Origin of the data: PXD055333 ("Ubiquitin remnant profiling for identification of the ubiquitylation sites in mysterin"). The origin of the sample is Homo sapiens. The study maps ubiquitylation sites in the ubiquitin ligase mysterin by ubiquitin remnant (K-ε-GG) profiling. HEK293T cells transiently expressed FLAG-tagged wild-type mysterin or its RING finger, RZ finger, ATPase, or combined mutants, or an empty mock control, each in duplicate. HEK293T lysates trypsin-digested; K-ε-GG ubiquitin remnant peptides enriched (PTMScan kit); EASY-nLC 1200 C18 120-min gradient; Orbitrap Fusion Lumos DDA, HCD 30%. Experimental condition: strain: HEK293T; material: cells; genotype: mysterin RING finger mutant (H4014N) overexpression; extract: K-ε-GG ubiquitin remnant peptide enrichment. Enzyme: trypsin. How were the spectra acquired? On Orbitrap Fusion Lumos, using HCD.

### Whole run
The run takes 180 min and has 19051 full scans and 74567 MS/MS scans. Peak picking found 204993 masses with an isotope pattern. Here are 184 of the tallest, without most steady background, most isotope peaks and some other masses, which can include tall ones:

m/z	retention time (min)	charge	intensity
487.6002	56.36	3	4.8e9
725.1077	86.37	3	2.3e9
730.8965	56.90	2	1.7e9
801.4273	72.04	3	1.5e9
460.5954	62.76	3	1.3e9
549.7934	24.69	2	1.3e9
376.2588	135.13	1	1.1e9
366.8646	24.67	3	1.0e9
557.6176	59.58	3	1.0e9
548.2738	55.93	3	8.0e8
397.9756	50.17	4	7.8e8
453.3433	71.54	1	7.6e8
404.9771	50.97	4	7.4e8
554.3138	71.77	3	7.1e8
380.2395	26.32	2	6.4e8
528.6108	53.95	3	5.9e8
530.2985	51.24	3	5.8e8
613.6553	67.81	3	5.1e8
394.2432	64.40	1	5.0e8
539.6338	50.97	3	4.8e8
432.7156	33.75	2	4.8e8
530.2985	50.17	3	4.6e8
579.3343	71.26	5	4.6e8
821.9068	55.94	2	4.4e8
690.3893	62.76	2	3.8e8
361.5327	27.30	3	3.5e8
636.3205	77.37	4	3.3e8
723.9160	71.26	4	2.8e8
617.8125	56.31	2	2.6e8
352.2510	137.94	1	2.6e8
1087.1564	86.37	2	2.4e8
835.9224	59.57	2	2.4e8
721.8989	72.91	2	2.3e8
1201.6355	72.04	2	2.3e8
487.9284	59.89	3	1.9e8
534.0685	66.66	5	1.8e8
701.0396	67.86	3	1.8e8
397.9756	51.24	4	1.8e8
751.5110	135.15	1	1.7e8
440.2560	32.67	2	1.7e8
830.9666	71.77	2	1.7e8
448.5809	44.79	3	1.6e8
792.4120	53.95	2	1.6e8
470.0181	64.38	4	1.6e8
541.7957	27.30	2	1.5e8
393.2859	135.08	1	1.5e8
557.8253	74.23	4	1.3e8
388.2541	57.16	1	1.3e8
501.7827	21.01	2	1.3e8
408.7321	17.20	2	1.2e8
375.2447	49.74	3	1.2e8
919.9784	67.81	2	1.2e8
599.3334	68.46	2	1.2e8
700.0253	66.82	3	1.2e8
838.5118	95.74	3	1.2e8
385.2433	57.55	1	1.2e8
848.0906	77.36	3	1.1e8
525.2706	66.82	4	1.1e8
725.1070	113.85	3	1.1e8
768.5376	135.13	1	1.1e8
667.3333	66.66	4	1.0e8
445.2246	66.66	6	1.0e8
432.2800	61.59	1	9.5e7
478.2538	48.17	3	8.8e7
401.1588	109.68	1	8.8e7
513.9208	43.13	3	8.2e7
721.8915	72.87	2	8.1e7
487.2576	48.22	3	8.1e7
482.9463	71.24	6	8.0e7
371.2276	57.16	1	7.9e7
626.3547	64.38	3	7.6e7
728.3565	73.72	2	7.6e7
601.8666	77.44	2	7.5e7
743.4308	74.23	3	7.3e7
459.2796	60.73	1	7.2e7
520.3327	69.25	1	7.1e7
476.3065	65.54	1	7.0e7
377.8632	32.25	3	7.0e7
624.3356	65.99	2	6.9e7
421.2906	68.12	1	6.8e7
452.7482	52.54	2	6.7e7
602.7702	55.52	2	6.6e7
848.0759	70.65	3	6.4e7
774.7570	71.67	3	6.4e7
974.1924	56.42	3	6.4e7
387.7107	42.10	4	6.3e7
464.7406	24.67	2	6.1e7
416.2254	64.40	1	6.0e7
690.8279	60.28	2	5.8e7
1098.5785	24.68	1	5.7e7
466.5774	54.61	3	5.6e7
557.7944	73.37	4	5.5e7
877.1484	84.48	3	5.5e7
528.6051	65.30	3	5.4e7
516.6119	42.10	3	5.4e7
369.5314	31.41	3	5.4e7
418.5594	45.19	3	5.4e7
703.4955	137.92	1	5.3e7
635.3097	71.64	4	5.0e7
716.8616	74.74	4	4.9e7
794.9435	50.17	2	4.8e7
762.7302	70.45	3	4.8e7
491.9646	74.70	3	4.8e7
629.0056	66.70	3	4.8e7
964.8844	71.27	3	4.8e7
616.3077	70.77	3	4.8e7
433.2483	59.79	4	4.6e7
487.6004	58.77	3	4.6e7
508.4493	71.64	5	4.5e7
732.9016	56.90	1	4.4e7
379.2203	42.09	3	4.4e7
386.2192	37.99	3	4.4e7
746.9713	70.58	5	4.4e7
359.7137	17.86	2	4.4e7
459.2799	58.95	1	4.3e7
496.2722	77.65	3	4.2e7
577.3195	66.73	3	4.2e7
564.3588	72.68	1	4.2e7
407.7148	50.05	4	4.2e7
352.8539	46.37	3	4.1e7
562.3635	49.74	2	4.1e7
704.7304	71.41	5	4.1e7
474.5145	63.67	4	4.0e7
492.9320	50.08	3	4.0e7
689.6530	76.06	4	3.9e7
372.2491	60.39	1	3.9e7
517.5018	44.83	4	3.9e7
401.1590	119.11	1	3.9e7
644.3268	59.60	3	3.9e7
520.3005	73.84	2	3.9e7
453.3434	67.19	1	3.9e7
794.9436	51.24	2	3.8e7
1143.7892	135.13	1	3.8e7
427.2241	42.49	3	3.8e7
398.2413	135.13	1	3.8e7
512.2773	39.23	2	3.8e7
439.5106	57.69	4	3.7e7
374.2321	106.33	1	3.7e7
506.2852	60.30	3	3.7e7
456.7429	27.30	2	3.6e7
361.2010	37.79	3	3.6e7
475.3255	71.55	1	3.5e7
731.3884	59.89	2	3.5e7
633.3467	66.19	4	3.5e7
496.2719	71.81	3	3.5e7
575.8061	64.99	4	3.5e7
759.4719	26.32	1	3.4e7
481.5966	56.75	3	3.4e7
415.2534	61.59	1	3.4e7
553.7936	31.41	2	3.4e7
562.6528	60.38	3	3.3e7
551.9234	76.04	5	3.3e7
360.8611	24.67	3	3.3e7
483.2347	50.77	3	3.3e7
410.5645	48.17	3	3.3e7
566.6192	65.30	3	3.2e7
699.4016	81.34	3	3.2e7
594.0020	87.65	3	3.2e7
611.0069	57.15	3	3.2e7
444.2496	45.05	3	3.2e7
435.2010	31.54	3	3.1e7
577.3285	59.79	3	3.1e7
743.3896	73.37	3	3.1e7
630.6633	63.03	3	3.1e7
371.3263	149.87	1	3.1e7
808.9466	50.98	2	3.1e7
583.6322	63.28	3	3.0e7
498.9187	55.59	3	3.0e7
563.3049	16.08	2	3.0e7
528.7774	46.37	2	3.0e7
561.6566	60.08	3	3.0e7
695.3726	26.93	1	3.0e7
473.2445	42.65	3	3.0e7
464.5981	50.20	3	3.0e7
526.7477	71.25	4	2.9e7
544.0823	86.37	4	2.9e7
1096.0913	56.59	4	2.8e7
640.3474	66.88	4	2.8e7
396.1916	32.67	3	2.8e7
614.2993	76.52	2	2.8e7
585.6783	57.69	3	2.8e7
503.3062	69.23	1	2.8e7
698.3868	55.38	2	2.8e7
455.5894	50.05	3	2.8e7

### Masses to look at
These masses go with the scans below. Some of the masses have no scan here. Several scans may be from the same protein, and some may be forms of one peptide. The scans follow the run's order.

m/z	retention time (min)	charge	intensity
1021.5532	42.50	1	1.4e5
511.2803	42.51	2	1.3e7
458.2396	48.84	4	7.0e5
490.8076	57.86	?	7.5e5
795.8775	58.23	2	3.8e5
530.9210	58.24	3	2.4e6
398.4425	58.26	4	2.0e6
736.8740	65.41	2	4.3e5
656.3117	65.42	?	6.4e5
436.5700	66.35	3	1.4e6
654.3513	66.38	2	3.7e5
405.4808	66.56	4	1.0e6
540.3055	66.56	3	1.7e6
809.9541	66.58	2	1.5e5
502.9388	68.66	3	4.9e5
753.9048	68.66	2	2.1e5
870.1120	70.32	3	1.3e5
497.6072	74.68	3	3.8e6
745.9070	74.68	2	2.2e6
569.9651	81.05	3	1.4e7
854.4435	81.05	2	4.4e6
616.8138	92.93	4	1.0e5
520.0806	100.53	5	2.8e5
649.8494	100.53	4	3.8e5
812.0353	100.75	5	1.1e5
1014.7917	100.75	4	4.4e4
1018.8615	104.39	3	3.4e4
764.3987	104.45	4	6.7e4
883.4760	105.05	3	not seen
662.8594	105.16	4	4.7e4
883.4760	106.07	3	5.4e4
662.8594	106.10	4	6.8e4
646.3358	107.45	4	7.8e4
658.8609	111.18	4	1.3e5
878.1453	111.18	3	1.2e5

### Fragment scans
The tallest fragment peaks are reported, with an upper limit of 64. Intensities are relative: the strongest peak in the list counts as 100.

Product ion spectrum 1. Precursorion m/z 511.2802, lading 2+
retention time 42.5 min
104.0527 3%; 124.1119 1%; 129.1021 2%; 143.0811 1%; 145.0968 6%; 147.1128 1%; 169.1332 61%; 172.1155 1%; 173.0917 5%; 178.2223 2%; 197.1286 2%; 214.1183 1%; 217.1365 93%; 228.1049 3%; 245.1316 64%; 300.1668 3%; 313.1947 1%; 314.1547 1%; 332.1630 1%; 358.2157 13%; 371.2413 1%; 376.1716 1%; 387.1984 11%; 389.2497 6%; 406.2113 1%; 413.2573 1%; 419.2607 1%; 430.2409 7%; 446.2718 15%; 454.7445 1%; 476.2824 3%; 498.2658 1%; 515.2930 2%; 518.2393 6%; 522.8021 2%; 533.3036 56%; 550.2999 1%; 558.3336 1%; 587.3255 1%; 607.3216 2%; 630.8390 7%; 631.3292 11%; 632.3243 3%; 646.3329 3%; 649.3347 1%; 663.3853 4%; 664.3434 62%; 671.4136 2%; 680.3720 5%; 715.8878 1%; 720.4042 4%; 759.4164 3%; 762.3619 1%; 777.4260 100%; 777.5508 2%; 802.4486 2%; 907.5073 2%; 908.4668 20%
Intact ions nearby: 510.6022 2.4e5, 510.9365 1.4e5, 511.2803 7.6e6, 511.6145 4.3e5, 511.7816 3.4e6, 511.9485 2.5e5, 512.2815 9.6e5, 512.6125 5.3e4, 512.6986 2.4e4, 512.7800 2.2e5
Fragment annotation: 777.43 = y6, 217.14 = a2, 245.13 = b2, 664.34 = y5, 533.30 = y4, 908.47 = y7, 446.27 = y3, 358.22 = b3, 387.20 = int SGK(gg), 518.24 = int MSGK(gg), 389.25 = y2, 759.42 = y6-H2O, 646.33 = y5-H2O, 300.17 = int GK(gg), 104.05 = imm(M), 129.10 = y1-H2O, 515.29 = y4-H2O, 332.16 = int LMS, 147.11 = y1, 376.17 = int MLM, 314.15 = int LMS-H2O, 371.24 = y2-H2O
Suggested sequence: LMLMSGK(gg)K
Est. probability: 0.99
Source protein: E3 ubiquitin-protein ligase RNF213 (RNF213, Q63HN8)

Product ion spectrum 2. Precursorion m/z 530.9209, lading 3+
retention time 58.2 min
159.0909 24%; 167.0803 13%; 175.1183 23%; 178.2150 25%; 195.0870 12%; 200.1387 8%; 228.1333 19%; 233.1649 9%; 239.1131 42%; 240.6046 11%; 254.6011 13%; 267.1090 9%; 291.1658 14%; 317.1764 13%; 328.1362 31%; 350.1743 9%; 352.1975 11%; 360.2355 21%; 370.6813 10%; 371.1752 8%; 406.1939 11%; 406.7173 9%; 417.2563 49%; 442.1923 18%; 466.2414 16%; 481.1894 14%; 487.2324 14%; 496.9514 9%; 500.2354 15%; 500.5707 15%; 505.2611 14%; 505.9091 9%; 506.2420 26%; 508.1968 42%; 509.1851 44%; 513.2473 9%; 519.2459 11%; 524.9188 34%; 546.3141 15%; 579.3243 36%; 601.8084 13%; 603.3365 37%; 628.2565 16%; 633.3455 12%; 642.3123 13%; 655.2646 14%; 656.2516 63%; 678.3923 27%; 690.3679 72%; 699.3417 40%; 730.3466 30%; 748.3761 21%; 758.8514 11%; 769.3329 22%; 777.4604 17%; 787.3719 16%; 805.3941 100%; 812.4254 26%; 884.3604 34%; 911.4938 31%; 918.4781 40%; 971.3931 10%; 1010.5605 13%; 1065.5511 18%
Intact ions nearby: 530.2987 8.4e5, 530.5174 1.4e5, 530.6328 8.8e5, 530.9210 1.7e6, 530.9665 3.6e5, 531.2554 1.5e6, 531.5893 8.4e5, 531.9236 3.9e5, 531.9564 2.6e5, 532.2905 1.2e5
Fragment annotation: 805.39 = y5, 690.37 = y4, 656.25 = b5-NH3, 417.26 = y2, 509.19 = b4-NH3, 508.20 = b4-H2O, 239.11 = int EH-CO, 918.48 = y6, 603.34 = y3, 884.36 = b7-NH3, 524.92 = precursor-H2O(3+), 328.14 = b5-H2O(2+), 159.09 = imm(W), 175.12 = y1, 769.33 = b6-NH3, 442.19 = b7-H2O(2+), 1065.55 = y7, 655.26 = b5-H2O, 601.81 = y8(2+), 254.60 = b4-H2O(2+), 971.39 = b8-NH3, 513.25 = int HFLD, 267.11 = int EH
Suggested sequence: QMEHFLDSWK(gg)R
Est. probability: 0.99
Source protein: E3 ubiquitin-protein ligase RNF213 (RNF213, Q63HN8)

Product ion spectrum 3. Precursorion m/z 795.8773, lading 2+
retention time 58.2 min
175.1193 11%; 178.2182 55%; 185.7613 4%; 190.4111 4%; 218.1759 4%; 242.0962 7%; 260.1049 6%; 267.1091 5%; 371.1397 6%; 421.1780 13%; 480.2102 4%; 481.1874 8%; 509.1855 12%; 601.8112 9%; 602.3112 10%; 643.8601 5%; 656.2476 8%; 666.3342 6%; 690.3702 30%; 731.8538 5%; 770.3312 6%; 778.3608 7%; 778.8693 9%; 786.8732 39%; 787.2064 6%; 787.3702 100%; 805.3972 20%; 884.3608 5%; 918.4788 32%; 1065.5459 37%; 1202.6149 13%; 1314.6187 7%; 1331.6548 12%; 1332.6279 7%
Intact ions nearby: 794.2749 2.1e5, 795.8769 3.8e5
The same neutral mass as scan 2, at another charge and at about the same time. The peaks in common include scan 2's y1, y4, y5, y6, y7 and y8(2+).
Fragment annotation: 787.37 = precursor-NH3(2+), 786.87 = precursor-H2O(2+), 1065.55 = y7, 918.48 = y6, 690.37 = y4, 805.40 = y5, 1202.61 = y8, 509.19 = b4-NH3, 1331.65 = y9, 175.12 = y1, 602.31 = y8(2+) iso1, 601.81 = y8(2+), 656.25 = b5-NH3, 1314.62 = y9-NH3, 242.10 = b2-H2O, 260.10 = b2, 666.33 = y9(2+), 371.14 = b3-H2O, 731.85 = y10(2+), 884.36 = b7-NH3, 267.11 = int EH
Suggested sequence: QMEHFLDSWK(gg)R
Est. probability: 0.99
Source protein: E3 ubiquitin-protein ligase RNF213 (RNF213, Q63HN8)

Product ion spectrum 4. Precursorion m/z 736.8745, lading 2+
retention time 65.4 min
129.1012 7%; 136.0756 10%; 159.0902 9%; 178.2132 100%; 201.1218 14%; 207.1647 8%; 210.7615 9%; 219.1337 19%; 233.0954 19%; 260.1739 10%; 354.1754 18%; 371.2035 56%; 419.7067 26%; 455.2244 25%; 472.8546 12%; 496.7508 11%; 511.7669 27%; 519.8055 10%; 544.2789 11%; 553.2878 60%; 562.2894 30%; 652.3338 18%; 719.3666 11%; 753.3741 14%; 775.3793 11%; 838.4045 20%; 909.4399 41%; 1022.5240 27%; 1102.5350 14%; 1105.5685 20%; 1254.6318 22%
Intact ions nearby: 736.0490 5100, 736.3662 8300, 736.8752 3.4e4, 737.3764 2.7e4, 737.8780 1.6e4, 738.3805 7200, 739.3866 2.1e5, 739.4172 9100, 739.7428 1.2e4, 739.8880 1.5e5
Fragment annotation: 553.29 = b10-H2O(2+), 371.20 = b2, 909.44 = b8, 562.29 = b10(2+), 511.77 = b9(2+), 1022.52 = b9, 419.71 = b7(2+), 455.22 = b8(2+), 1105.57 = b10-H2O, 838.40 = b7, 233.10 = int TM, 219.13 = y2, 354.18 = b2-NH3, 652.33 = b5, 1102.54 = y11, 201.12 = y2-H2O
Suggested sequence: K(gg)QPPSDAALTMLS
Est. probability: 0.99
Source protein: E3 ubiquitin-protein ligase RNF213 (RNF213, Q63HN8)

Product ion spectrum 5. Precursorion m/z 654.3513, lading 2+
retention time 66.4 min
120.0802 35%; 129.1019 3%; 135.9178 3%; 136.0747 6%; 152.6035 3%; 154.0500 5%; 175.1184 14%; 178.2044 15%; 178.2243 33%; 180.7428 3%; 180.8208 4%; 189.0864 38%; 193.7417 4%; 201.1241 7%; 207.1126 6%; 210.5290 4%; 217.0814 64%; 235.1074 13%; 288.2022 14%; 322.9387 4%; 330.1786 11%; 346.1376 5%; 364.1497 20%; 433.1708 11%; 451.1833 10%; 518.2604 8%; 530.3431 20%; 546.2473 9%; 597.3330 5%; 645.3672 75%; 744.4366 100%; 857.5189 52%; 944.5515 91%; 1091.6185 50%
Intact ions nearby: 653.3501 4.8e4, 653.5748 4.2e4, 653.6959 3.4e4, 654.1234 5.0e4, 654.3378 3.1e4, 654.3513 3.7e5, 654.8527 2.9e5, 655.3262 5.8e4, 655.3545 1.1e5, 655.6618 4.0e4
Fragment annotation: 744.44 = y5, 944.55 = y7, 645.37 = y4, 217.08 = b2, 857.52 = y6, 1091.62 = y8, 189.09 = a2, 120.08 = imm(F), 530.34 = y3, 364.15 = b3, 175.12 = y1, 288.20 = y2, 235.11 = int FS, 433.17 = b4-H2O, 451.18 = b4, 201.12 = int SL, 207.11 = int FS-CO, 346.14 = b3-H2O
Suggested sequence: SEFSLVDK(gg)LR
Est. probability: 0.99
Source protein: E3 ubiquitin-protein ligase RNF213 (RNF213, Q63HN8)

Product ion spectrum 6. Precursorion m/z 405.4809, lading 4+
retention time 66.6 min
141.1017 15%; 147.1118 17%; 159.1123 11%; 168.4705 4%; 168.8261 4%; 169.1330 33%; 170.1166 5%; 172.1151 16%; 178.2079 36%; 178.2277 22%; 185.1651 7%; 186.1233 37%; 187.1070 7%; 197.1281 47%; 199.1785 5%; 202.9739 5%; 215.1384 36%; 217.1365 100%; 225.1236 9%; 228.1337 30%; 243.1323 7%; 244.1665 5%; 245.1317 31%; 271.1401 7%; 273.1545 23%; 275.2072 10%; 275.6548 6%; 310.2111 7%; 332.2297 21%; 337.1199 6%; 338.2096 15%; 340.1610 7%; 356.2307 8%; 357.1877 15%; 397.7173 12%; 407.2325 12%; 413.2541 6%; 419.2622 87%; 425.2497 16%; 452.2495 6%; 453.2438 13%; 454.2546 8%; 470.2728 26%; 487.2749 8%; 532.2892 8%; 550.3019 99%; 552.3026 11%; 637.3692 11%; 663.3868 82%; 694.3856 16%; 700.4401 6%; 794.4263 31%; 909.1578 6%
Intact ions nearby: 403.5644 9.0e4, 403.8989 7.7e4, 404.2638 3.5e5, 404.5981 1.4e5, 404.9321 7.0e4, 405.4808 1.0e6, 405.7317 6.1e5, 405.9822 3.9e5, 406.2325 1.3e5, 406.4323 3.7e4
Fragment annotation: 217.14 = int LM-CO, 550.30 = y5, 419.26 = y4, 663.39 = y6, 186.12 = int GK, 215.14 = a2, 794.43 = y7, 245.13 = int LM, 228.13 = int LN, 470.27 = int LNK(gg), 273.15 = int SGK, 332.23 = y3, 147.11 = y1, 694.39 = b5-H2O, 338.21 = b3-H2O, 357.19 = int NK(gg), 397.72 = y7(2+), 275.21 = y2, 225.12 = b2-H2O, 454.25 = y8(2+), 532.29 = y5-H2O, 356.23 = int K(gg)L, 243.13 = b2, 452.25 = b4-H2O, 275.65 = y5(2+)
Suggested sequence: ELLNK(gg)LMLMSGKK
Est. probability: 0.99
Source protein: E3 ubiquitin-protein ligase RNF213 (RNF213, Q63HN8)

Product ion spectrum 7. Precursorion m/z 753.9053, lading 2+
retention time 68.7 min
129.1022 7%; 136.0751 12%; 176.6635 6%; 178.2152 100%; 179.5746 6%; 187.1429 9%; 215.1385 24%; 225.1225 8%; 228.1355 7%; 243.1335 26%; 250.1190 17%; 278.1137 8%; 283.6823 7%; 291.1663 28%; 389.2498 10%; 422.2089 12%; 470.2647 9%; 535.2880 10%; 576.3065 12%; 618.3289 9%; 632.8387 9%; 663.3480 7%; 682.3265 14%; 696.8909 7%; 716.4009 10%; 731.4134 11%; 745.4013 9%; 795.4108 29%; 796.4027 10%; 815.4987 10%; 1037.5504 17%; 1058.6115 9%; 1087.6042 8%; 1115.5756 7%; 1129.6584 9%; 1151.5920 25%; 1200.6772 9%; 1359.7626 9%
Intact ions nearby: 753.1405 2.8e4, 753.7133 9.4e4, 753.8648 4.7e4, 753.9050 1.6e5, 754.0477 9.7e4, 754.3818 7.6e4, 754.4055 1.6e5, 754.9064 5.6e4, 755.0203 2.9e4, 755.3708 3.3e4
Fragment annotation: 795.41 = y7, 291.17 = y3, 243.13 = b2, 1151.59 = y9, 215.14 = a2, 1037.55 = y8, 682.33 = y6, 576.31 = y9(2+), 422.21 = y4, 731.41 = y7-CH4SO, 535.29 = y5, 1200.68 = y10-CH4SO, 618.33 = y6-CH4SO, 470.26 = b4, 1359.76 = y11-H2O, 632.84 = y10(2+), 745.40 = precursor-NH3(2+), 225.12 = b2-H2O, 228.14 = int LN, 129.10 = y1-H2O
Suggested sequence: ELLNK(gg)LM(ox)LMSGK
Est. probability: 0.98
Source protein: E3 ubiquitin-protein ligase RNF213 (RNF213, Q63HN8)

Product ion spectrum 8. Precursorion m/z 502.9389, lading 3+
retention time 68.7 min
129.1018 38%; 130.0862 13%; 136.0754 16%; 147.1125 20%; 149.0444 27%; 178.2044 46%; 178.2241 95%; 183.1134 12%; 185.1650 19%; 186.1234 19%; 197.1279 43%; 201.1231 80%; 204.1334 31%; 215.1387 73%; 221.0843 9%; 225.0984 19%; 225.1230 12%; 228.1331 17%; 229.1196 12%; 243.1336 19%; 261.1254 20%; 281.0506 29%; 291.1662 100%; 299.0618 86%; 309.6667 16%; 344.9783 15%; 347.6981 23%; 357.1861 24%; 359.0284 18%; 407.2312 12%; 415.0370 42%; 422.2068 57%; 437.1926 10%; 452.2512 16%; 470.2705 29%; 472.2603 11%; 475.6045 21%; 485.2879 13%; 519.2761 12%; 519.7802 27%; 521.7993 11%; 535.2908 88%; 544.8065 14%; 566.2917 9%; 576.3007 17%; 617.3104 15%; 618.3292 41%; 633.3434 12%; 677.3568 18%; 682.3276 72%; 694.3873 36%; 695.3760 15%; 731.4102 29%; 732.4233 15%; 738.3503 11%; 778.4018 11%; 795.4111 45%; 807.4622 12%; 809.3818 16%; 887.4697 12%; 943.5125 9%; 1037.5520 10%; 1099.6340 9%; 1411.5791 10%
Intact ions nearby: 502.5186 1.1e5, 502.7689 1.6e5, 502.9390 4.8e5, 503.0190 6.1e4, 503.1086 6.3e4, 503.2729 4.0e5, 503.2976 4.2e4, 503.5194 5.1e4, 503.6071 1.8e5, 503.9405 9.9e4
Same neutral mass as scan 7, at another charge and at about the same time. Shared peaks include scan 7's b2, y3, y4, y5, y6, y7, y8 and y9(2+).
Fragment annotation: 291.17 = y3, 535.29 = y5, 215.14 = a2, 682.33 = y6, 422.21 = y4, 795.41 = y7, 618.33 = y6-CH4SO, 129.10 = y1-H2O, 694.39 = b5-H2O, 204.13 = y2, 470.27 = int LNK(gg), 731.41 = y7-CH4SO, 347.70 = b5-H2O(2+), 147.11 = y1, 186.12 = y2-H2O, 243.13 = b2, 576.30 = y9(2+), 452.25 = b4-H2O, 617.31 = int NK(gg)LM(ox), 695.38 = b5-NH3, 130.09 = y1-NH3, 519.28 = y8(2+), 225.12 = b2-H2O, 807.46 = b6-H2O, 1037.55 = y8
Suggested sequence: ELLNK(gg)LM(ox)LMSGK
Est. probability: 0.99
Source protein: E3 ubiquitin-protein ligase RNF213 (RNF213, Q63HN8)

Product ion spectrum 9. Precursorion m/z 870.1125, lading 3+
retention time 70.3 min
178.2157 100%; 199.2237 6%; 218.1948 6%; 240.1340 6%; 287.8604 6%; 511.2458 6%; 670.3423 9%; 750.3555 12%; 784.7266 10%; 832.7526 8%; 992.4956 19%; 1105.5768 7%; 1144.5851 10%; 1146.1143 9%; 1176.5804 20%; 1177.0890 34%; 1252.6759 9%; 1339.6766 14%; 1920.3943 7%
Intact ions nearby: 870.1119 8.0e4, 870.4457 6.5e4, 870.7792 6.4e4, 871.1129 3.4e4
Fragment annotation: 1177.09 = y20(2+) iso1, 1176.58 = y20(2+), 992.50 = y7, 1339.68 = y10, 750.36 = y6, 1144.59 = y20-CH4SO(2+), 784.73 = y20(3+), 670.34 = y10(2+), 1105.58 = y8, 240.13 = b2-NH3
Suggested sequence: KQPPSDAALTM(ox)LSFIK(gg)SNC(cam)TLR
Est. probability: 0.60
Source protein: E3 ubiquitin-protein ligase RNF213 (RNF213, Q63HN8), if the peptide is right

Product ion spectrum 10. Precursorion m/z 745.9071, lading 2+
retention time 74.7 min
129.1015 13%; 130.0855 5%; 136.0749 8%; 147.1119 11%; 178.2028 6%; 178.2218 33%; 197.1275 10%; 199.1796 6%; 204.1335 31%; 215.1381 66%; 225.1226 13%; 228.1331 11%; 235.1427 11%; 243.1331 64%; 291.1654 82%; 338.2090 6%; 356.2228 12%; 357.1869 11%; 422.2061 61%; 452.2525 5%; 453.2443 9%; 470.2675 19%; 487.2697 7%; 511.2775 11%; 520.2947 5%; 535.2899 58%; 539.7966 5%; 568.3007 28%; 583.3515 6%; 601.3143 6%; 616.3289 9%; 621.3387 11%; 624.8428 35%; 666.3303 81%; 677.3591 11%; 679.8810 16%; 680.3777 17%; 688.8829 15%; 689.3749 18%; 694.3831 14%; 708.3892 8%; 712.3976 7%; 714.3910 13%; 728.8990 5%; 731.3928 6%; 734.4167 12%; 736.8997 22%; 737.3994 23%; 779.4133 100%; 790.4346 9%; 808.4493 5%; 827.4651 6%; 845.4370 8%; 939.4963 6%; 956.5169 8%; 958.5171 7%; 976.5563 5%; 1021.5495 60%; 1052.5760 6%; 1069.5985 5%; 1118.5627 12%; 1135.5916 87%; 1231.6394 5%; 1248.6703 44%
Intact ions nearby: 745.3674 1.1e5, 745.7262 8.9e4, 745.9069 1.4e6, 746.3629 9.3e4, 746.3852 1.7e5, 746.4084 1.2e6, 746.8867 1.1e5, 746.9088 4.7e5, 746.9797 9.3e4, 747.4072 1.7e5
Compared with scan 8, the neutral mass is about 16.00 Da lighter. The peaks in common include that scan's b2, y1, y2, y3, y4 and y5. Moved by the same mass, divided by the ion's charge: scan 8's y6 to 666.33, y7 to 779.41, y8 to 1021.55, y8(2+) to 511.28, y9(2+) to 568.30.
Fragment annotation: 779.41 = y7, 1135.59 = y9, 291.17 = y3, 666.33 = y6, 215.14 = a2, 243.13 = b2, 422.21 = y4, 1021.55 = y8, 535.29 = y5, 1248.67 = y10, 624.84 = y10(2+), 204.13 = y2, 568.30 = y9(2+), 737.40 = precursor-NH3(2+), 736.90 = precursor-H2O(2+), 470.27 = int LNK(gg), 694.38 = b5-H2O, 129.10 = y1-H2O, 225.12 = b2-H2O, 1118.56 = y9-NH3, 357.19 = int NK(gg), 511.28 = y8(2+), 228.13 = int LN, 147.11 = y1, 616.33 = y10-NH3(2+), 956.52 = b7, 712.40 = b5, 487.27 = int K(gg)LM, 939.50 = b7-NH3, 338.21 = b3-H2O, 601.31 = int NK(gg)LM, 583.35 = int LLNK(gg), 1052.58 = b8-NH3, 808.45 = b6-NH3, 452.25 = b4-H2O, 1231.64 = y10-NH3, 130.09 = y1-NH3, 1069.60 = b8
Suggested sequence: ELLNK(gg)LMLMSGK
Est. probability: 0.99
Source protein: E3 ubiquitin-protein ligase RNF213 (RNF213, Q63HN8)

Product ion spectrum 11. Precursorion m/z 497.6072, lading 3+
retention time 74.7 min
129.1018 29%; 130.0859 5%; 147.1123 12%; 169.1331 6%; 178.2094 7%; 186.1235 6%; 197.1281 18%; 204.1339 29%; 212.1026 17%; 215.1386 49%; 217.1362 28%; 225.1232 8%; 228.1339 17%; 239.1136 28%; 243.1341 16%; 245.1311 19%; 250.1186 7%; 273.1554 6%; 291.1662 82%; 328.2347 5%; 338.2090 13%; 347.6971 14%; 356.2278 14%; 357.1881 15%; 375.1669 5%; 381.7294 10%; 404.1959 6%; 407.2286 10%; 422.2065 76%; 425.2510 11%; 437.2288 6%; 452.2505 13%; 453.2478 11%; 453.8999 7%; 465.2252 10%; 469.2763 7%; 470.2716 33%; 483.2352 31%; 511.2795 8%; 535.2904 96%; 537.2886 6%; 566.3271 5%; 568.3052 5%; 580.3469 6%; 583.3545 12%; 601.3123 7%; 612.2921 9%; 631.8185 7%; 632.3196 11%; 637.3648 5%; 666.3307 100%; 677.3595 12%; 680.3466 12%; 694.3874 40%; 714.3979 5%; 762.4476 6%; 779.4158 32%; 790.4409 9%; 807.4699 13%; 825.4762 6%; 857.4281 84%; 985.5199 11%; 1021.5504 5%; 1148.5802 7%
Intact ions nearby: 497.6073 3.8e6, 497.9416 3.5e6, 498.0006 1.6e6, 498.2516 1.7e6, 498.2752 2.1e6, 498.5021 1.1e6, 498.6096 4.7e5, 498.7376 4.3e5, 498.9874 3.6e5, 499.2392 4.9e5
Same neutral mass as scan 10, at another charge and at about the same time. Shared peaks include scan 10's y3, y4, y5, y6, y7, y8, y8(2+) and y9(2+).
Fragment annotation: 666.33 = y6, 535.29 = y5, 291.17 = y3, 422.21 = y4, 215.14 = a2, 694.39 = b5-H2O, 470.27 = int LNK(gg), 779.42 = y7, 204.13 = y2, 129.10 = y1-H2O, 217.14 = int LM-CO, 245.13 = int LM, 228.13 = int LN, 243.13 = b2, 357.19 = int NK(gg), 347.70 = b5-H2O(2+), 356.23 = int K(gg)L, 338.21 = b3-H2O, 452.25 = b4-H2O, 807.47 = b6-H2O, 583.35 = int LLNK(gg), 147.11 = y1, 511.28 = y8(2+), 225.12 = b2-H2O, 601.31 = int NK(gg)LM, 404.20 = y4-H2O, 186.12 = y2-H2O, 273.16 = y3-H2O, 825.48 = b6, 568.31 = y9(2+), 130.09 = y1-NH3, 1021.55 = y8, 328.23 = int K(gg)L-CO
Suggested sequence: ELLNK(gg)LMLMSGK
Est. probability: 0.99
Source protein: E3 ubiquitin-protein ligase RNF213 (RNF213, Q63HN8)

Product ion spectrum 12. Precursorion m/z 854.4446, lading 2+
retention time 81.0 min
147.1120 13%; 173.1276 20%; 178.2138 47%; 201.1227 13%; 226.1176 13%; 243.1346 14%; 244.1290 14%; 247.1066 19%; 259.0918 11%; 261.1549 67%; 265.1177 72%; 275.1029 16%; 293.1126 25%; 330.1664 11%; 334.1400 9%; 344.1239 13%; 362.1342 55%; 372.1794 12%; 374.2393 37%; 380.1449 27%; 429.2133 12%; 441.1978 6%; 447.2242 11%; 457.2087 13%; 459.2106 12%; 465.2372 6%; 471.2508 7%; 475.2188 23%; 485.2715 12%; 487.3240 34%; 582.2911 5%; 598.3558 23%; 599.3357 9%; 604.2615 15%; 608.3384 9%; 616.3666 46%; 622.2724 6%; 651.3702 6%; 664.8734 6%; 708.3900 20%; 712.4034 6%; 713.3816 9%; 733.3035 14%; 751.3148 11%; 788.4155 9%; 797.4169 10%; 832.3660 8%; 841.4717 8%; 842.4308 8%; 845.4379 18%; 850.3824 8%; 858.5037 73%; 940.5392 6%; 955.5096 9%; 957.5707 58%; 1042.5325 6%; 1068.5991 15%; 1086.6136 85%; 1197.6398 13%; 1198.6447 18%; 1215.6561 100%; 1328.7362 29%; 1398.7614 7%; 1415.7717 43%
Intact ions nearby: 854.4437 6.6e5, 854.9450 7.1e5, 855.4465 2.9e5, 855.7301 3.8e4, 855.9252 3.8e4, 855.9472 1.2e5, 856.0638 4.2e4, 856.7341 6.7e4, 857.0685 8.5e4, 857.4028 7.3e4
Fragment annotation: 1215.66 = y9, 1086.61 = y8, 858.50 = y6, 265.12 = a2, 261.15 = y2, 957.57 = y7, 362.13 = b3-H2O, 616.37 = y5, 1415.77 = y11, 374.24 = y3, 487.32 = y4, 1328.74 = y10, 380.14 = b3, 293.11 = b2, 598.36 = y5-H2O, 475.22 = b4-H2O, 708.39 = y11(2+), 173.13 = int SL-CO, 1198.64 = y9-H2O iso1, 845.44 = precursor-H2O(2+), 275.10 = b2-H2O, 604.26 = b5-H2O, 1068.60 = y8-H2O, 733.30 = b6-H2O, 243.13 = int LE, 244.13 = y2-NH3, 147.11 = y1, 201.12 = int SL, 1197.64 = y9-H2O, 485.27 = int K(gg)EL, 459.21 = int SLEE, 330.17 = int SLE, 751.31 = b6, 259.09 = int EE, 599.34 = y5-NH3, 850.38 = b7, 841.47 = y6-NH3, 832.37 = b7-H2O, 940.54 = y7-NH3, 664.87 = y10(2+), 622.27 = b5
Suggested sequence: EYSLEEVK(gg)ELLNK
Est. probability: 0.99
Source protein: E3 ubiquitin-protein ligase RNF213 (RNF213, Q63HN8)

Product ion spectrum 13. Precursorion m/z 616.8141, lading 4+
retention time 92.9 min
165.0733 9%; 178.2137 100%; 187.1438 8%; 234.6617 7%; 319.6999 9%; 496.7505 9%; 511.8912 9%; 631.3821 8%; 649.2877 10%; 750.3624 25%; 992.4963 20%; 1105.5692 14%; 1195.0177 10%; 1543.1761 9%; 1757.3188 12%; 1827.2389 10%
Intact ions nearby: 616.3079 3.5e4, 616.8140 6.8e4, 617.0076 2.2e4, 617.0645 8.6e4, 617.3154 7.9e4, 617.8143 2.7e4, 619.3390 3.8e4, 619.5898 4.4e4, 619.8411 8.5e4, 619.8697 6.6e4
Fragment annotation: 750.36 = y6, 992.50 = y7, 1105.57 = y8, 649.29 = b7-H2O, 496.75 = y7(2+)
Suggested sequence: QPPSDAALTMLSFIK(gg)SNC(cam)TLR
Est. probability: 0.60
Source protein: E3 ubiquitin-protein ligase RNF213 (RNF213, Q63HN8), if the peptide is right

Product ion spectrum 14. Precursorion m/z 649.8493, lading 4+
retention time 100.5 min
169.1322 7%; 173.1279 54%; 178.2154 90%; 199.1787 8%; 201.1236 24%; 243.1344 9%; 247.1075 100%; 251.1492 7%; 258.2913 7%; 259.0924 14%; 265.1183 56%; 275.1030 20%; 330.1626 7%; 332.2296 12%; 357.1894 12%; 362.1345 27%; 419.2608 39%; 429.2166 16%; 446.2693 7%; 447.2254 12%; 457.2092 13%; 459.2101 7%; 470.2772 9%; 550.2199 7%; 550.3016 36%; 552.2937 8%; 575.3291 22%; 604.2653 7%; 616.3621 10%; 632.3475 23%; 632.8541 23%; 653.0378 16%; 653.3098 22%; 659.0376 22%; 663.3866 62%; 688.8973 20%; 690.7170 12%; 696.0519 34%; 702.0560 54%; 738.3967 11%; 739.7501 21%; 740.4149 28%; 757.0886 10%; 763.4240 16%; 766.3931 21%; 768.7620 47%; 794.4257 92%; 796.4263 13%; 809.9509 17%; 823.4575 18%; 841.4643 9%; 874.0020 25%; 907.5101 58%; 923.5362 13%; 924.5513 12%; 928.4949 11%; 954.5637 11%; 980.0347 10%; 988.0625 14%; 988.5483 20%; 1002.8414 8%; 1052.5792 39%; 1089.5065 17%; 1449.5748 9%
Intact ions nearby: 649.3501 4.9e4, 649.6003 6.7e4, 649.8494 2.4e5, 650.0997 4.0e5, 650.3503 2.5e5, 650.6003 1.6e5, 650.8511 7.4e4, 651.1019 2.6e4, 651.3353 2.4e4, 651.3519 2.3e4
Compared with scan 6, this peptide measures about 977.47 Da heavier. Shared peaks include that scan's y3, y4, y5, y6 and y7.
Fragment annotation: 794.43 = y7, 663.39 = y6, 907.51 = y8, 265.12 = a2, 702.06 = y17(3+), 173.13 = int SL-CO, 768.76 = y19(3+), 1052.58 = y17(2+), 419.26 = y4, 550.30 = y5, 362.13 = b3-H2O, 874.00 = y14(2+), 201.12 = int SL, 632.85 = y10(2+) iso1, 632.35 = y10(2+), 659.04 = y16(3+), 575.33 = y9(2+), 739.75 = y18(3+), 275.10 = b2-H2O, 688.90 = y11(2+), 1089.51 = b9-H2O, 809.95 = y13(2+), 988.06 = y16(2+), 259.09 = int EE, 923.54 = y15(2+), 357.19 = int NK(gg), 332.23 = y3, 243.13 = int LE, 459.21 = int SLEE, 604.27 = b5-H2O
Suggested sequence: EYSLEEVKELLNK(gg)LMLMSGKK
Est. probability: 0.99
Source protein: E3 ubiquitin-protein ligase RNF213 (RNF213, Q63HN8)

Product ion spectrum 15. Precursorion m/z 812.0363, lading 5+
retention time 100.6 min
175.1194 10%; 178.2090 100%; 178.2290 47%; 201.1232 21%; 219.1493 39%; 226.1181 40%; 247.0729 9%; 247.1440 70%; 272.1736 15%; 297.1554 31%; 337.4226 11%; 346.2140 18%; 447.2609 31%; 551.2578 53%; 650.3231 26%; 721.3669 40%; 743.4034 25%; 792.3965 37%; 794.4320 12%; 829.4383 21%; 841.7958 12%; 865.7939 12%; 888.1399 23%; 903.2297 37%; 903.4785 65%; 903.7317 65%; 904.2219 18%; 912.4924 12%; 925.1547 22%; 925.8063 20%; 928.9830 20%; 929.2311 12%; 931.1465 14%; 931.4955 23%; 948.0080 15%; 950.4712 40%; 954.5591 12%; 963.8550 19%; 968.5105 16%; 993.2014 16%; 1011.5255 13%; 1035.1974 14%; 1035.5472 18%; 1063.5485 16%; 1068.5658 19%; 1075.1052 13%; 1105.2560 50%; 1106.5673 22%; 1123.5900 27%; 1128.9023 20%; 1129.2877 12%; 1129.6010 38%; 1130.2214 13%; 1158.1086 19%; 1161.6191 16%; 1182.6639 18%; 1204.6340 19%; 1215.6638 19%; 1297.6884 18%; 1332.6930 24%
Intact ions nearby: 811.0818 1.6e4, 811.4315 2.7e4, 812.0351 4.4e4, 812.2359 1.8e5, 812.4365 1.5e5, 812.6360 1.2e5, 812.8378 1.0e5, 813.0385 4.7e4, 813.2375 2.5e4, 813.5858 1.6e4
Fragment annotation: 247.14 = b2, 551.26 = y4, 1105.26 = y29(3+), 950.47 = y9, 721.37 = y6, 219.15 = a2, 792.40 = y7, 447.26 = b4, 297.16 = int PQA, 650.32 = y5, 743.40 = b7, 888.14 = y23(3+), 1204.63 = b22-NH3(2+), 1158.11 = y20(2+), 346.21 = b3, 1063.55 = y10, 968.51 = y25(3+), 1035.20 = y27(3+), 175.12 = y1
Suggested sequence: VFVTPQAPLEAIQAYLAGHYRVPK(gg)QTLSAAAVFNDR
Est. probability: 0.90
Source protein: E3 ubiquitin-protein ligase RNF213 (RNF213, Q63HN8)

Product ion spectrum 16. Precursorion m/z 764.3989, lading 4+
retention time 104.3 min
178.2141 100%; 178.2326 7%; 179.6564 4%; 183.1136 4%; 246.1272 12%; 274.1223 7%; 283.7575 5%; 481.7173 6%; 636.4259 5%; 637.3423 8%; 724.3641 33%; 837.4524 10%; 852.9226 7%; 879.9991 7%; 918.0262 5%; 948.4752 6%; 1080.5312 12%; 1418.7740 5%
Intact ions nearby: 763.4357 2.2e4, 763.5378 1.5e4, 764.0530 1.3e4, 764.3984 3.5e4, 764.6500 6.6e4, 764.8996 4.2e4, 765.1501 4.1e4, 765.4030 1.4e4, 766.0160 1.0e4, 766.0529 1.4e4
Fragment annotation: 724.36 = y6, 1080.53 = y9, 246.13 = a2, 837.45 = y7, 637.34 = y5, 274.12 = b2, 948.48 = y8-NH3
Suggested sequence: C(cam)LTLGSLGHK(gg)VYSLLFADQLSYEVAR
Est. probability: 0.60
Source protein: E3 ubiquitin-protein ligase RNF213 (RNF213, Q63HN8), if the peptide is right

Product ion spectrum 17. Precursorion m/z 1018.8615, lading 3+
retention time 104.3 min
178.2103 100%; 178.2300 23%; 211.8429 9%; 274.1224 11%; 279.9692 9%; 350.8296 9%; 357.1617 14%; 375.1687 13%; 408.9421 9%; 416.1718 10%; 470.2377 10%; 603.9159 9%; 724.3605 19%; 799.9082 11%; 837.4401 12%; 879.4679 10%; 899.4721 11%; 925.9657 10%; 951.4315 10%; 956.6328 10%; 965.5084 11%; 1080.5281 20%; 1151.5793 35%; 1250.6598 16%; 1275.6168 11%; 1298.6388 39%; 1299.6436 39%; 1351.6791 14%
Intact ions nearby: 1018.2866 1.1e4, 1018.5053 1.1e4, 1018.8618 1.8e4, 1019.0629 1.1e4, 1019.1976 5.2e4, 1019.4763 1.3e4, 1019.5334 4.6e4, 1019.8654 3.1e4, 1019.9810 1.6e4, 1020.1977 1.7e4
Fragment annotation: 1299.64 = y11 iso1, 1298.64 = y11, 1151.58 = y10, 1080.53 = y9, 724.36 = y6, 357.16 = b3-H2O, 375.17 = b3, 837.44 = y7, 274.12 = b2, 965.51 = y8, 470.24 = b9(2+)
Suggested sequence: C(cam)LTLGSLGHK(gg)VYSLLFADQLSYEVAR
Est. probability: 0.90
Source protein: E3 ubiquitin-protein ligase RNF213 (RNF213, Q63HN8)

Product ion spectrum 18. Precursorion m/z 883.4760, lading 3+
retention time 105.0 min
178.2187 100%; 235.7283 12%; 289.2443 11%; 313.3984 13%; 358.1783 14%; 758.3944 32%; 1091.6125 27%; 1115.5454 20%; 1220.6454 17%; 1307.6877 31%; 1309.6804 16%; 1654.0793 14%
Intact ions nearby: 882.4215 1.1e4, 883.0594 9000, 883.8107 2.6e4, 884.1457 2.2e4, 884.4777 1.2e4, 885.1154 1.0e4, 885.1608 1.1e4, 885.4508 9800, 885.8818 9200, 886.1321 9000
Fragment annotation: 758.39 = b6, 1307.69 = y10, 1091.61 = y8, 1115.55 = b9, 1220.65 = y9, 358.18 = int PLM(ox)
Suggested sequence: RVMEELPLM(ox)LLSEFSLVDK(gg)LR
Est. probability: 0.85
Close rivals: RVM(ox)EELPLMLLSEFSLVDK(gg)LR (confidence 0.05)
Source protein: E3 ubiquitin-protein ligase RNF213 (RNF213, Q63HN8)

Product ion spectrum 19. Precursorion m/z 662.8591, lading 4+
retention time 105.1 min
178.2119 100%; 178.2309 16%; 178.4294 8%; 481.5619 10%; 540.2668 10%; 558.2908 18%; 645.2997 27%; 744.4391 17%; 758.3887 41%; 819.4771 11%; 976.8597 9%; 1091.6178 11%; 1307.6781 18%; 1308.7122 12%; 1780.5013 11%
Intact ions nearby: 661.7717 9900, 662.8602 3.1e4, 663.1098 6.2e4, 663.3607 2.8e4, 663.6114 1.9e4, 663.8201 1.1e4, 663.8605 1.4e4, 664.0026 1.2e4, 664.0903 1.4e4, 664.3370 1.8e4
The same neutral mass as scan 18, at another charge and at about the same time. The peaks in common include that scan's b6, y8 and y10.
Fragment annotation: 758.39 = b6, 645.30 = b5, 558.29 = b9(2+), 1307.68 = y10, 744.44 = y5, 1091.62 = y8
Suggested sequence: RVMEELPLM(ox)LLSEFSLVDK(gg)LR
Est. probability: 0.90
Source protein: E3 ubiquitin-protein ligase RNF213 (RNF213, Q63HN8)

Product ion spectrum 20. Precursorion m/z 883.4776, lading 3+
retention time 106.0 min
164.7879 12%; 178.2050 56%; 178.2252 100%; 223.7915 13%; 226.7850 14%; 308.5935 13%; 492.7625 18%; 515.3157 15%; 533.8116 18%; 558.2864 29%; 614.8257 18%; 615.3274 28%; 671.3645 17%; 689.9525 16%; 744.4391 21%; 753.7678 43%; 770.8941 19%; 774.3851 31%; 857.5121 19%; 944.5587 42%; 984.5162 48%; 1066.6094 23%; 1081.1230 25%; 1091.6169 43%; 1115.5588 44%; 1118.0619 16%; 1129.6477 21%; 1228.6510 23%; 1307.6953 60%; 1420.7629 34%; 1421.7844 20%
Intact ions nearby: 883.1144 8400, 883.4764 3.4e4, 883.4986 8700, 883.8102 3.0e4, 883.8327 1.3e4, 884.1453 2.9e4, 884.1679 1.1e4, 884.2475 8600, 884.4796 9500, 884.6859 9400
The same neutral mass as scan 19, at another charge. A modification may sit on another residue here, which would move the fragments between the two sites. The peaks in common include scan 19's b9(2+), y5, y8 and y10.
Fragment annotation: 1307.70 = y10, 984.52 = b8, 1115.56 = b9, 1091.62 = y8, 944.56 = y7, 1420.76 = y11, 774.39 = b6, 558.29 = b9(2+), 1228.65 = b10, 744.44 = y5, 857.51 = y6, 770.89 = b13-NH3(2+), 614.83 = b10(2+), 492.76 = b8(2+), 671.36 = b11(2+)
Suggested sequence: RVM(ox)EELPLMLLSEFSLVDK(gg)LR
Est. probability: 0.90
Source protein: E3 ubiquitin-protein ligase RNF213 (RNF213, Q63HN8)

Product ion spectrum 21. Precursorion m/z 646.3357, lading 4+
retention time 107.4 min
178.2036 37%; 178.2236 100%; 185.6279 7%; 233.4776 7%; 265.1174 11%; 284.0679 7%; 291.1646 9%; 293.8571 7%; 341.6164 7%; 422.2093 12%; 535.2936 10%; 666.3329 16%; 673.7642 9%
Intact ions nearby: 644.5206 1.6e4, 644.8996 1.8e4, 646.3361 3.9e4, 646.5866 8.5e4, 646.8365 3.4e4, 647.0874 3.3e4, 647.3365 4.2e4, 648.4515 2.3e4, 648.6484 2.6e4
Fragment annotation: no ion series assigned
Suggested sequence: no peptide assigned

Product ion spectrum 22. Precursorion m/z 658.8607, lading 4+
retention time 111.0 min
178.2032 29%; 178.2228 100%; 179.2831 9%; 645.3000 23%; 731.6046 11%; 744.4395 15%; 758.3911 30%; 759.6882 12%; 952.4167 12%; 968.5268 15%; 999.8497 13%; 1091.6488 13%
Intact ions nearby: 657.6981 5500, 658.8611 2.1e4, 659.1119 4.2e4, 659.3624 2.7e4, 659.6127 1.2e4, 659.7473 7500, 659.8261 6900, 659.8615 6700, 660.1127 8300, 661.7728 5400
Compared with scan 19, the neutral mass is about 15.99 Da lighter. The peaks in common include that scan's b5, b6 and y5.
Fragment annotation: 758.39 = b6, 645.30 = b5, 744.44 = y5, 968.53 = b8
Suggested sequence: RVMEELPLMLLSEFSLVDK(gg)LR
Est. probability: 0.60
Source protein: E3 ubiquitin-protein ligase RNF213 (RNF213, Q63HN8), if the peptide is right

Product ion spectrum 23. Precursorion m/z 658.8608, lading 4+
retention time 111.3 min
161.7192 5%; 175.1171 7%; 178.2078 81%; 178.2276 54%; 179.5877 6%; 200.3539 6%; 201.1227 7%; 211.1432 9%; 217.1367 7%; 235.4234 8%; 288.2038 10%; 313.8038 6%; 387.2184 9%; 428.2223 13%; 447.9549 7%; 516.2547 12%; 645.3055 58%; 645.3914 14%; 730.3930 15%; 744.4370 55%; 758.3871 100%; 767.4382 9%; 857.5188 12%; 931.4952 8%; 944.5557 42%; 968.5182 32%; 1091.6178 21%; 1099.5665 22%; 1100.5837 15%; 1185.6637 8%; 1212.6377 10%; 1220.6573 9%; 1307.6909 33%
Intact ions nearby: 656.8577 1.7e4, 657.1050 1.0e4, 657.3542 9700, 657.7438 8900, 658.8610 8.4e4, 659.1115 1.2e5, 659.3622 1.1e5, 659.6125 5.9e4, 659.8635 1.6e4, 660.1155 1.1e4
Relative to scan 18, the neutral mass is about 15.99 Da lighter. Shared peaks include scan 18's b6, y8, y9 and y10. Shifted by that mass: that scan's b9 to 1099.57.
Fragment annotation: 758.39 = b6, 645.31 = b5, 744.44 = y5, 944.56 = y7, 1307.69 = y10, 968.52 = b8, 1099.57 = b9, 1091.62 = y8, 730.39 = a6, 428.22 = b7(2+), 516.25 = b4, 857.52 = y6, 288.20 = y2, 1212.64 = b10, 1220.66 = y9, 767.44 = y12(2+), 387.22 = b3, 211.14 = int LP, 201.12 = int LS, 175.12 = y1
Suggested sequence: RVMEELPLMLLSEFSLVDK(gg)LR
Est. probability: 0.99
Source protein: E3 ubiquitin-protein ligase RNF213 (RNF213, Q63HN8)

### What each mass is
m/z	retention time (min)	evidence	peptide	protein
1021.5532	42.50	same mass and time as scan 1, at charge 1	LMLMSGK(gg)K	RNF213
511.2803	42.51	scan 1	LMLMSGK(gg)K	RNF213
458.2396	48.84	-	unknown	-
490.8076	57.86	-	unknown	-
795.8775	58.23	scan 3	QMEHFLDSWK(gg)R	RNF213
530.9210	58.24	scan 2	QMEHFLDSWK(gg)R	RNF213
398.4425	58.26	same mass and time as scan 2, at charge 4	QMEHFLDSWK(gg)R	RNF213
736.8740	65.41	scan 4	K(gg)QPPSDAALTMLS	RNF213
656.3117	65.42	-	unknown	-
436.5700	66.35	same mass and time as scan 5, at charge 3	SEFSLVDK(gg)LR	RNF213
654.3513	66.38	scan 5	SEFSLVDK(gg)LR	RNF213
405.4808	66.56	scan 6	ELLNK(gg)LMLMSGKK	RNF213
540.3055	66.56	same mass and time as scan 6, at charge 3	ELLNK(gg)LMLMSGKK	RNF213
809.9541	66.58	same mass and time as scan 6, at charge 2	ELLNK(gg)LMLMSGKK	RNF213
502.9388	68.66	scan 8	ELLNK(gg)LM(ox)LMSGK	RNF213
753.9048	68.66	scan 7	ELLNK(gg)LM(ox)LMSGK	RNF213
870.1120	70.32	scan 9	KQPPSDAALTM(ox)LSFIK(gg)SNC(cam)TLR (uncertain)	RNF213, if the peptide is right
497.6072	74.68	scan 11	ELLNK(gg)LMLMSGK	RNF213
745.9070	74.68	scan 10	ELLNK(gg)LMLMSGK	RNF213
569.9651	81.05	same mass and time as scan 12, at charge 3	EYSLEEVK(gg)ELLNK	RNF213
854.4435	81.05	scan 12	EYSLEEVK(gg)ELLNK	RNF213
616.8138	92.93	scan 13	QPPSDAALTMLSFIK(gg)SNC(cam)TLR (uncertain)	RNF213, if the peptide is right
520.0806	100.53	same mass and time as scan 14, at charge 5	EYSLEEVKELLNK(gg)LMLMSGKK	RNF213
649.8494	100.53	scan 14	EYSLEEVKELLNK(gg)LMLMSGKK	RNF213
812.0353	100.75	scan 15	VFVTPQAPLEAIQAYLAGHYRVPK(gg)QTLSAAAVFNDR	RNF213
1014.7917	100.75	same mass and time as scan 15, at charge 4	VFVTPQAPLEAIQAYLAGHYRVPK(gg)QTLSAAAVFNDR	RNF213
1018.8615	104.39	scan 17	C(cam)LTLGSLGHK(gg)VYSLLFADQLSYEVAR	RNF213
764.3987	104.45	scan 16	C(cam)LTLGSLGHK(gg)VYSLLFADQLSYEVAR (uncertain)	RNF213, if the peptide is right
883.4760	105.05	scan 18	RVMEELPLM(ox)LLSEFSLVDK(gg)LR (site uncertain)	RNF213
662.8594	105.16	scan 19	RVMEELPLM(ox)LLSEFSLVDK(gg)LR	RNF213
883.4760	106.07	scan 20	RVM(ox)EELPLMLLSEFSLVDK(gg)LR	RNF213
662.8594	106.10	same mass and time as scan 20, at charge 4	RVM(ox)EELPLMLLSEFSLVDK(gg)LR	RNF213
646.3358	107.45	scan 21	unknown	-
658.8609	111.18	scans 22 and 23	RVMEELPLMLLSEFSLVDK(gg)LR	RNF213
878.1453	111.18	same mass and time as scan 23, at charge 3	RVMEELPLMLLSEFSLVDK(gg)LR	RNF213

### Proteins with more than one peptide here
- Scans 1, 2, 3, 4, 5, 6, 7, 8, 10, 11, 12, 14, 15, 17, 18, 19, 20 and 23: 11 peptides of E3 ubiquitin-protein ligase RNF213 (RNF213, Q63HN8). These scans cover residues 1579-1599, 1679-1689, 1718-1730, 1759-1779, 1881-1906 and 1948-1983 of its 5207 residues. Scans 9, 13, 16 and 22 may belong here too.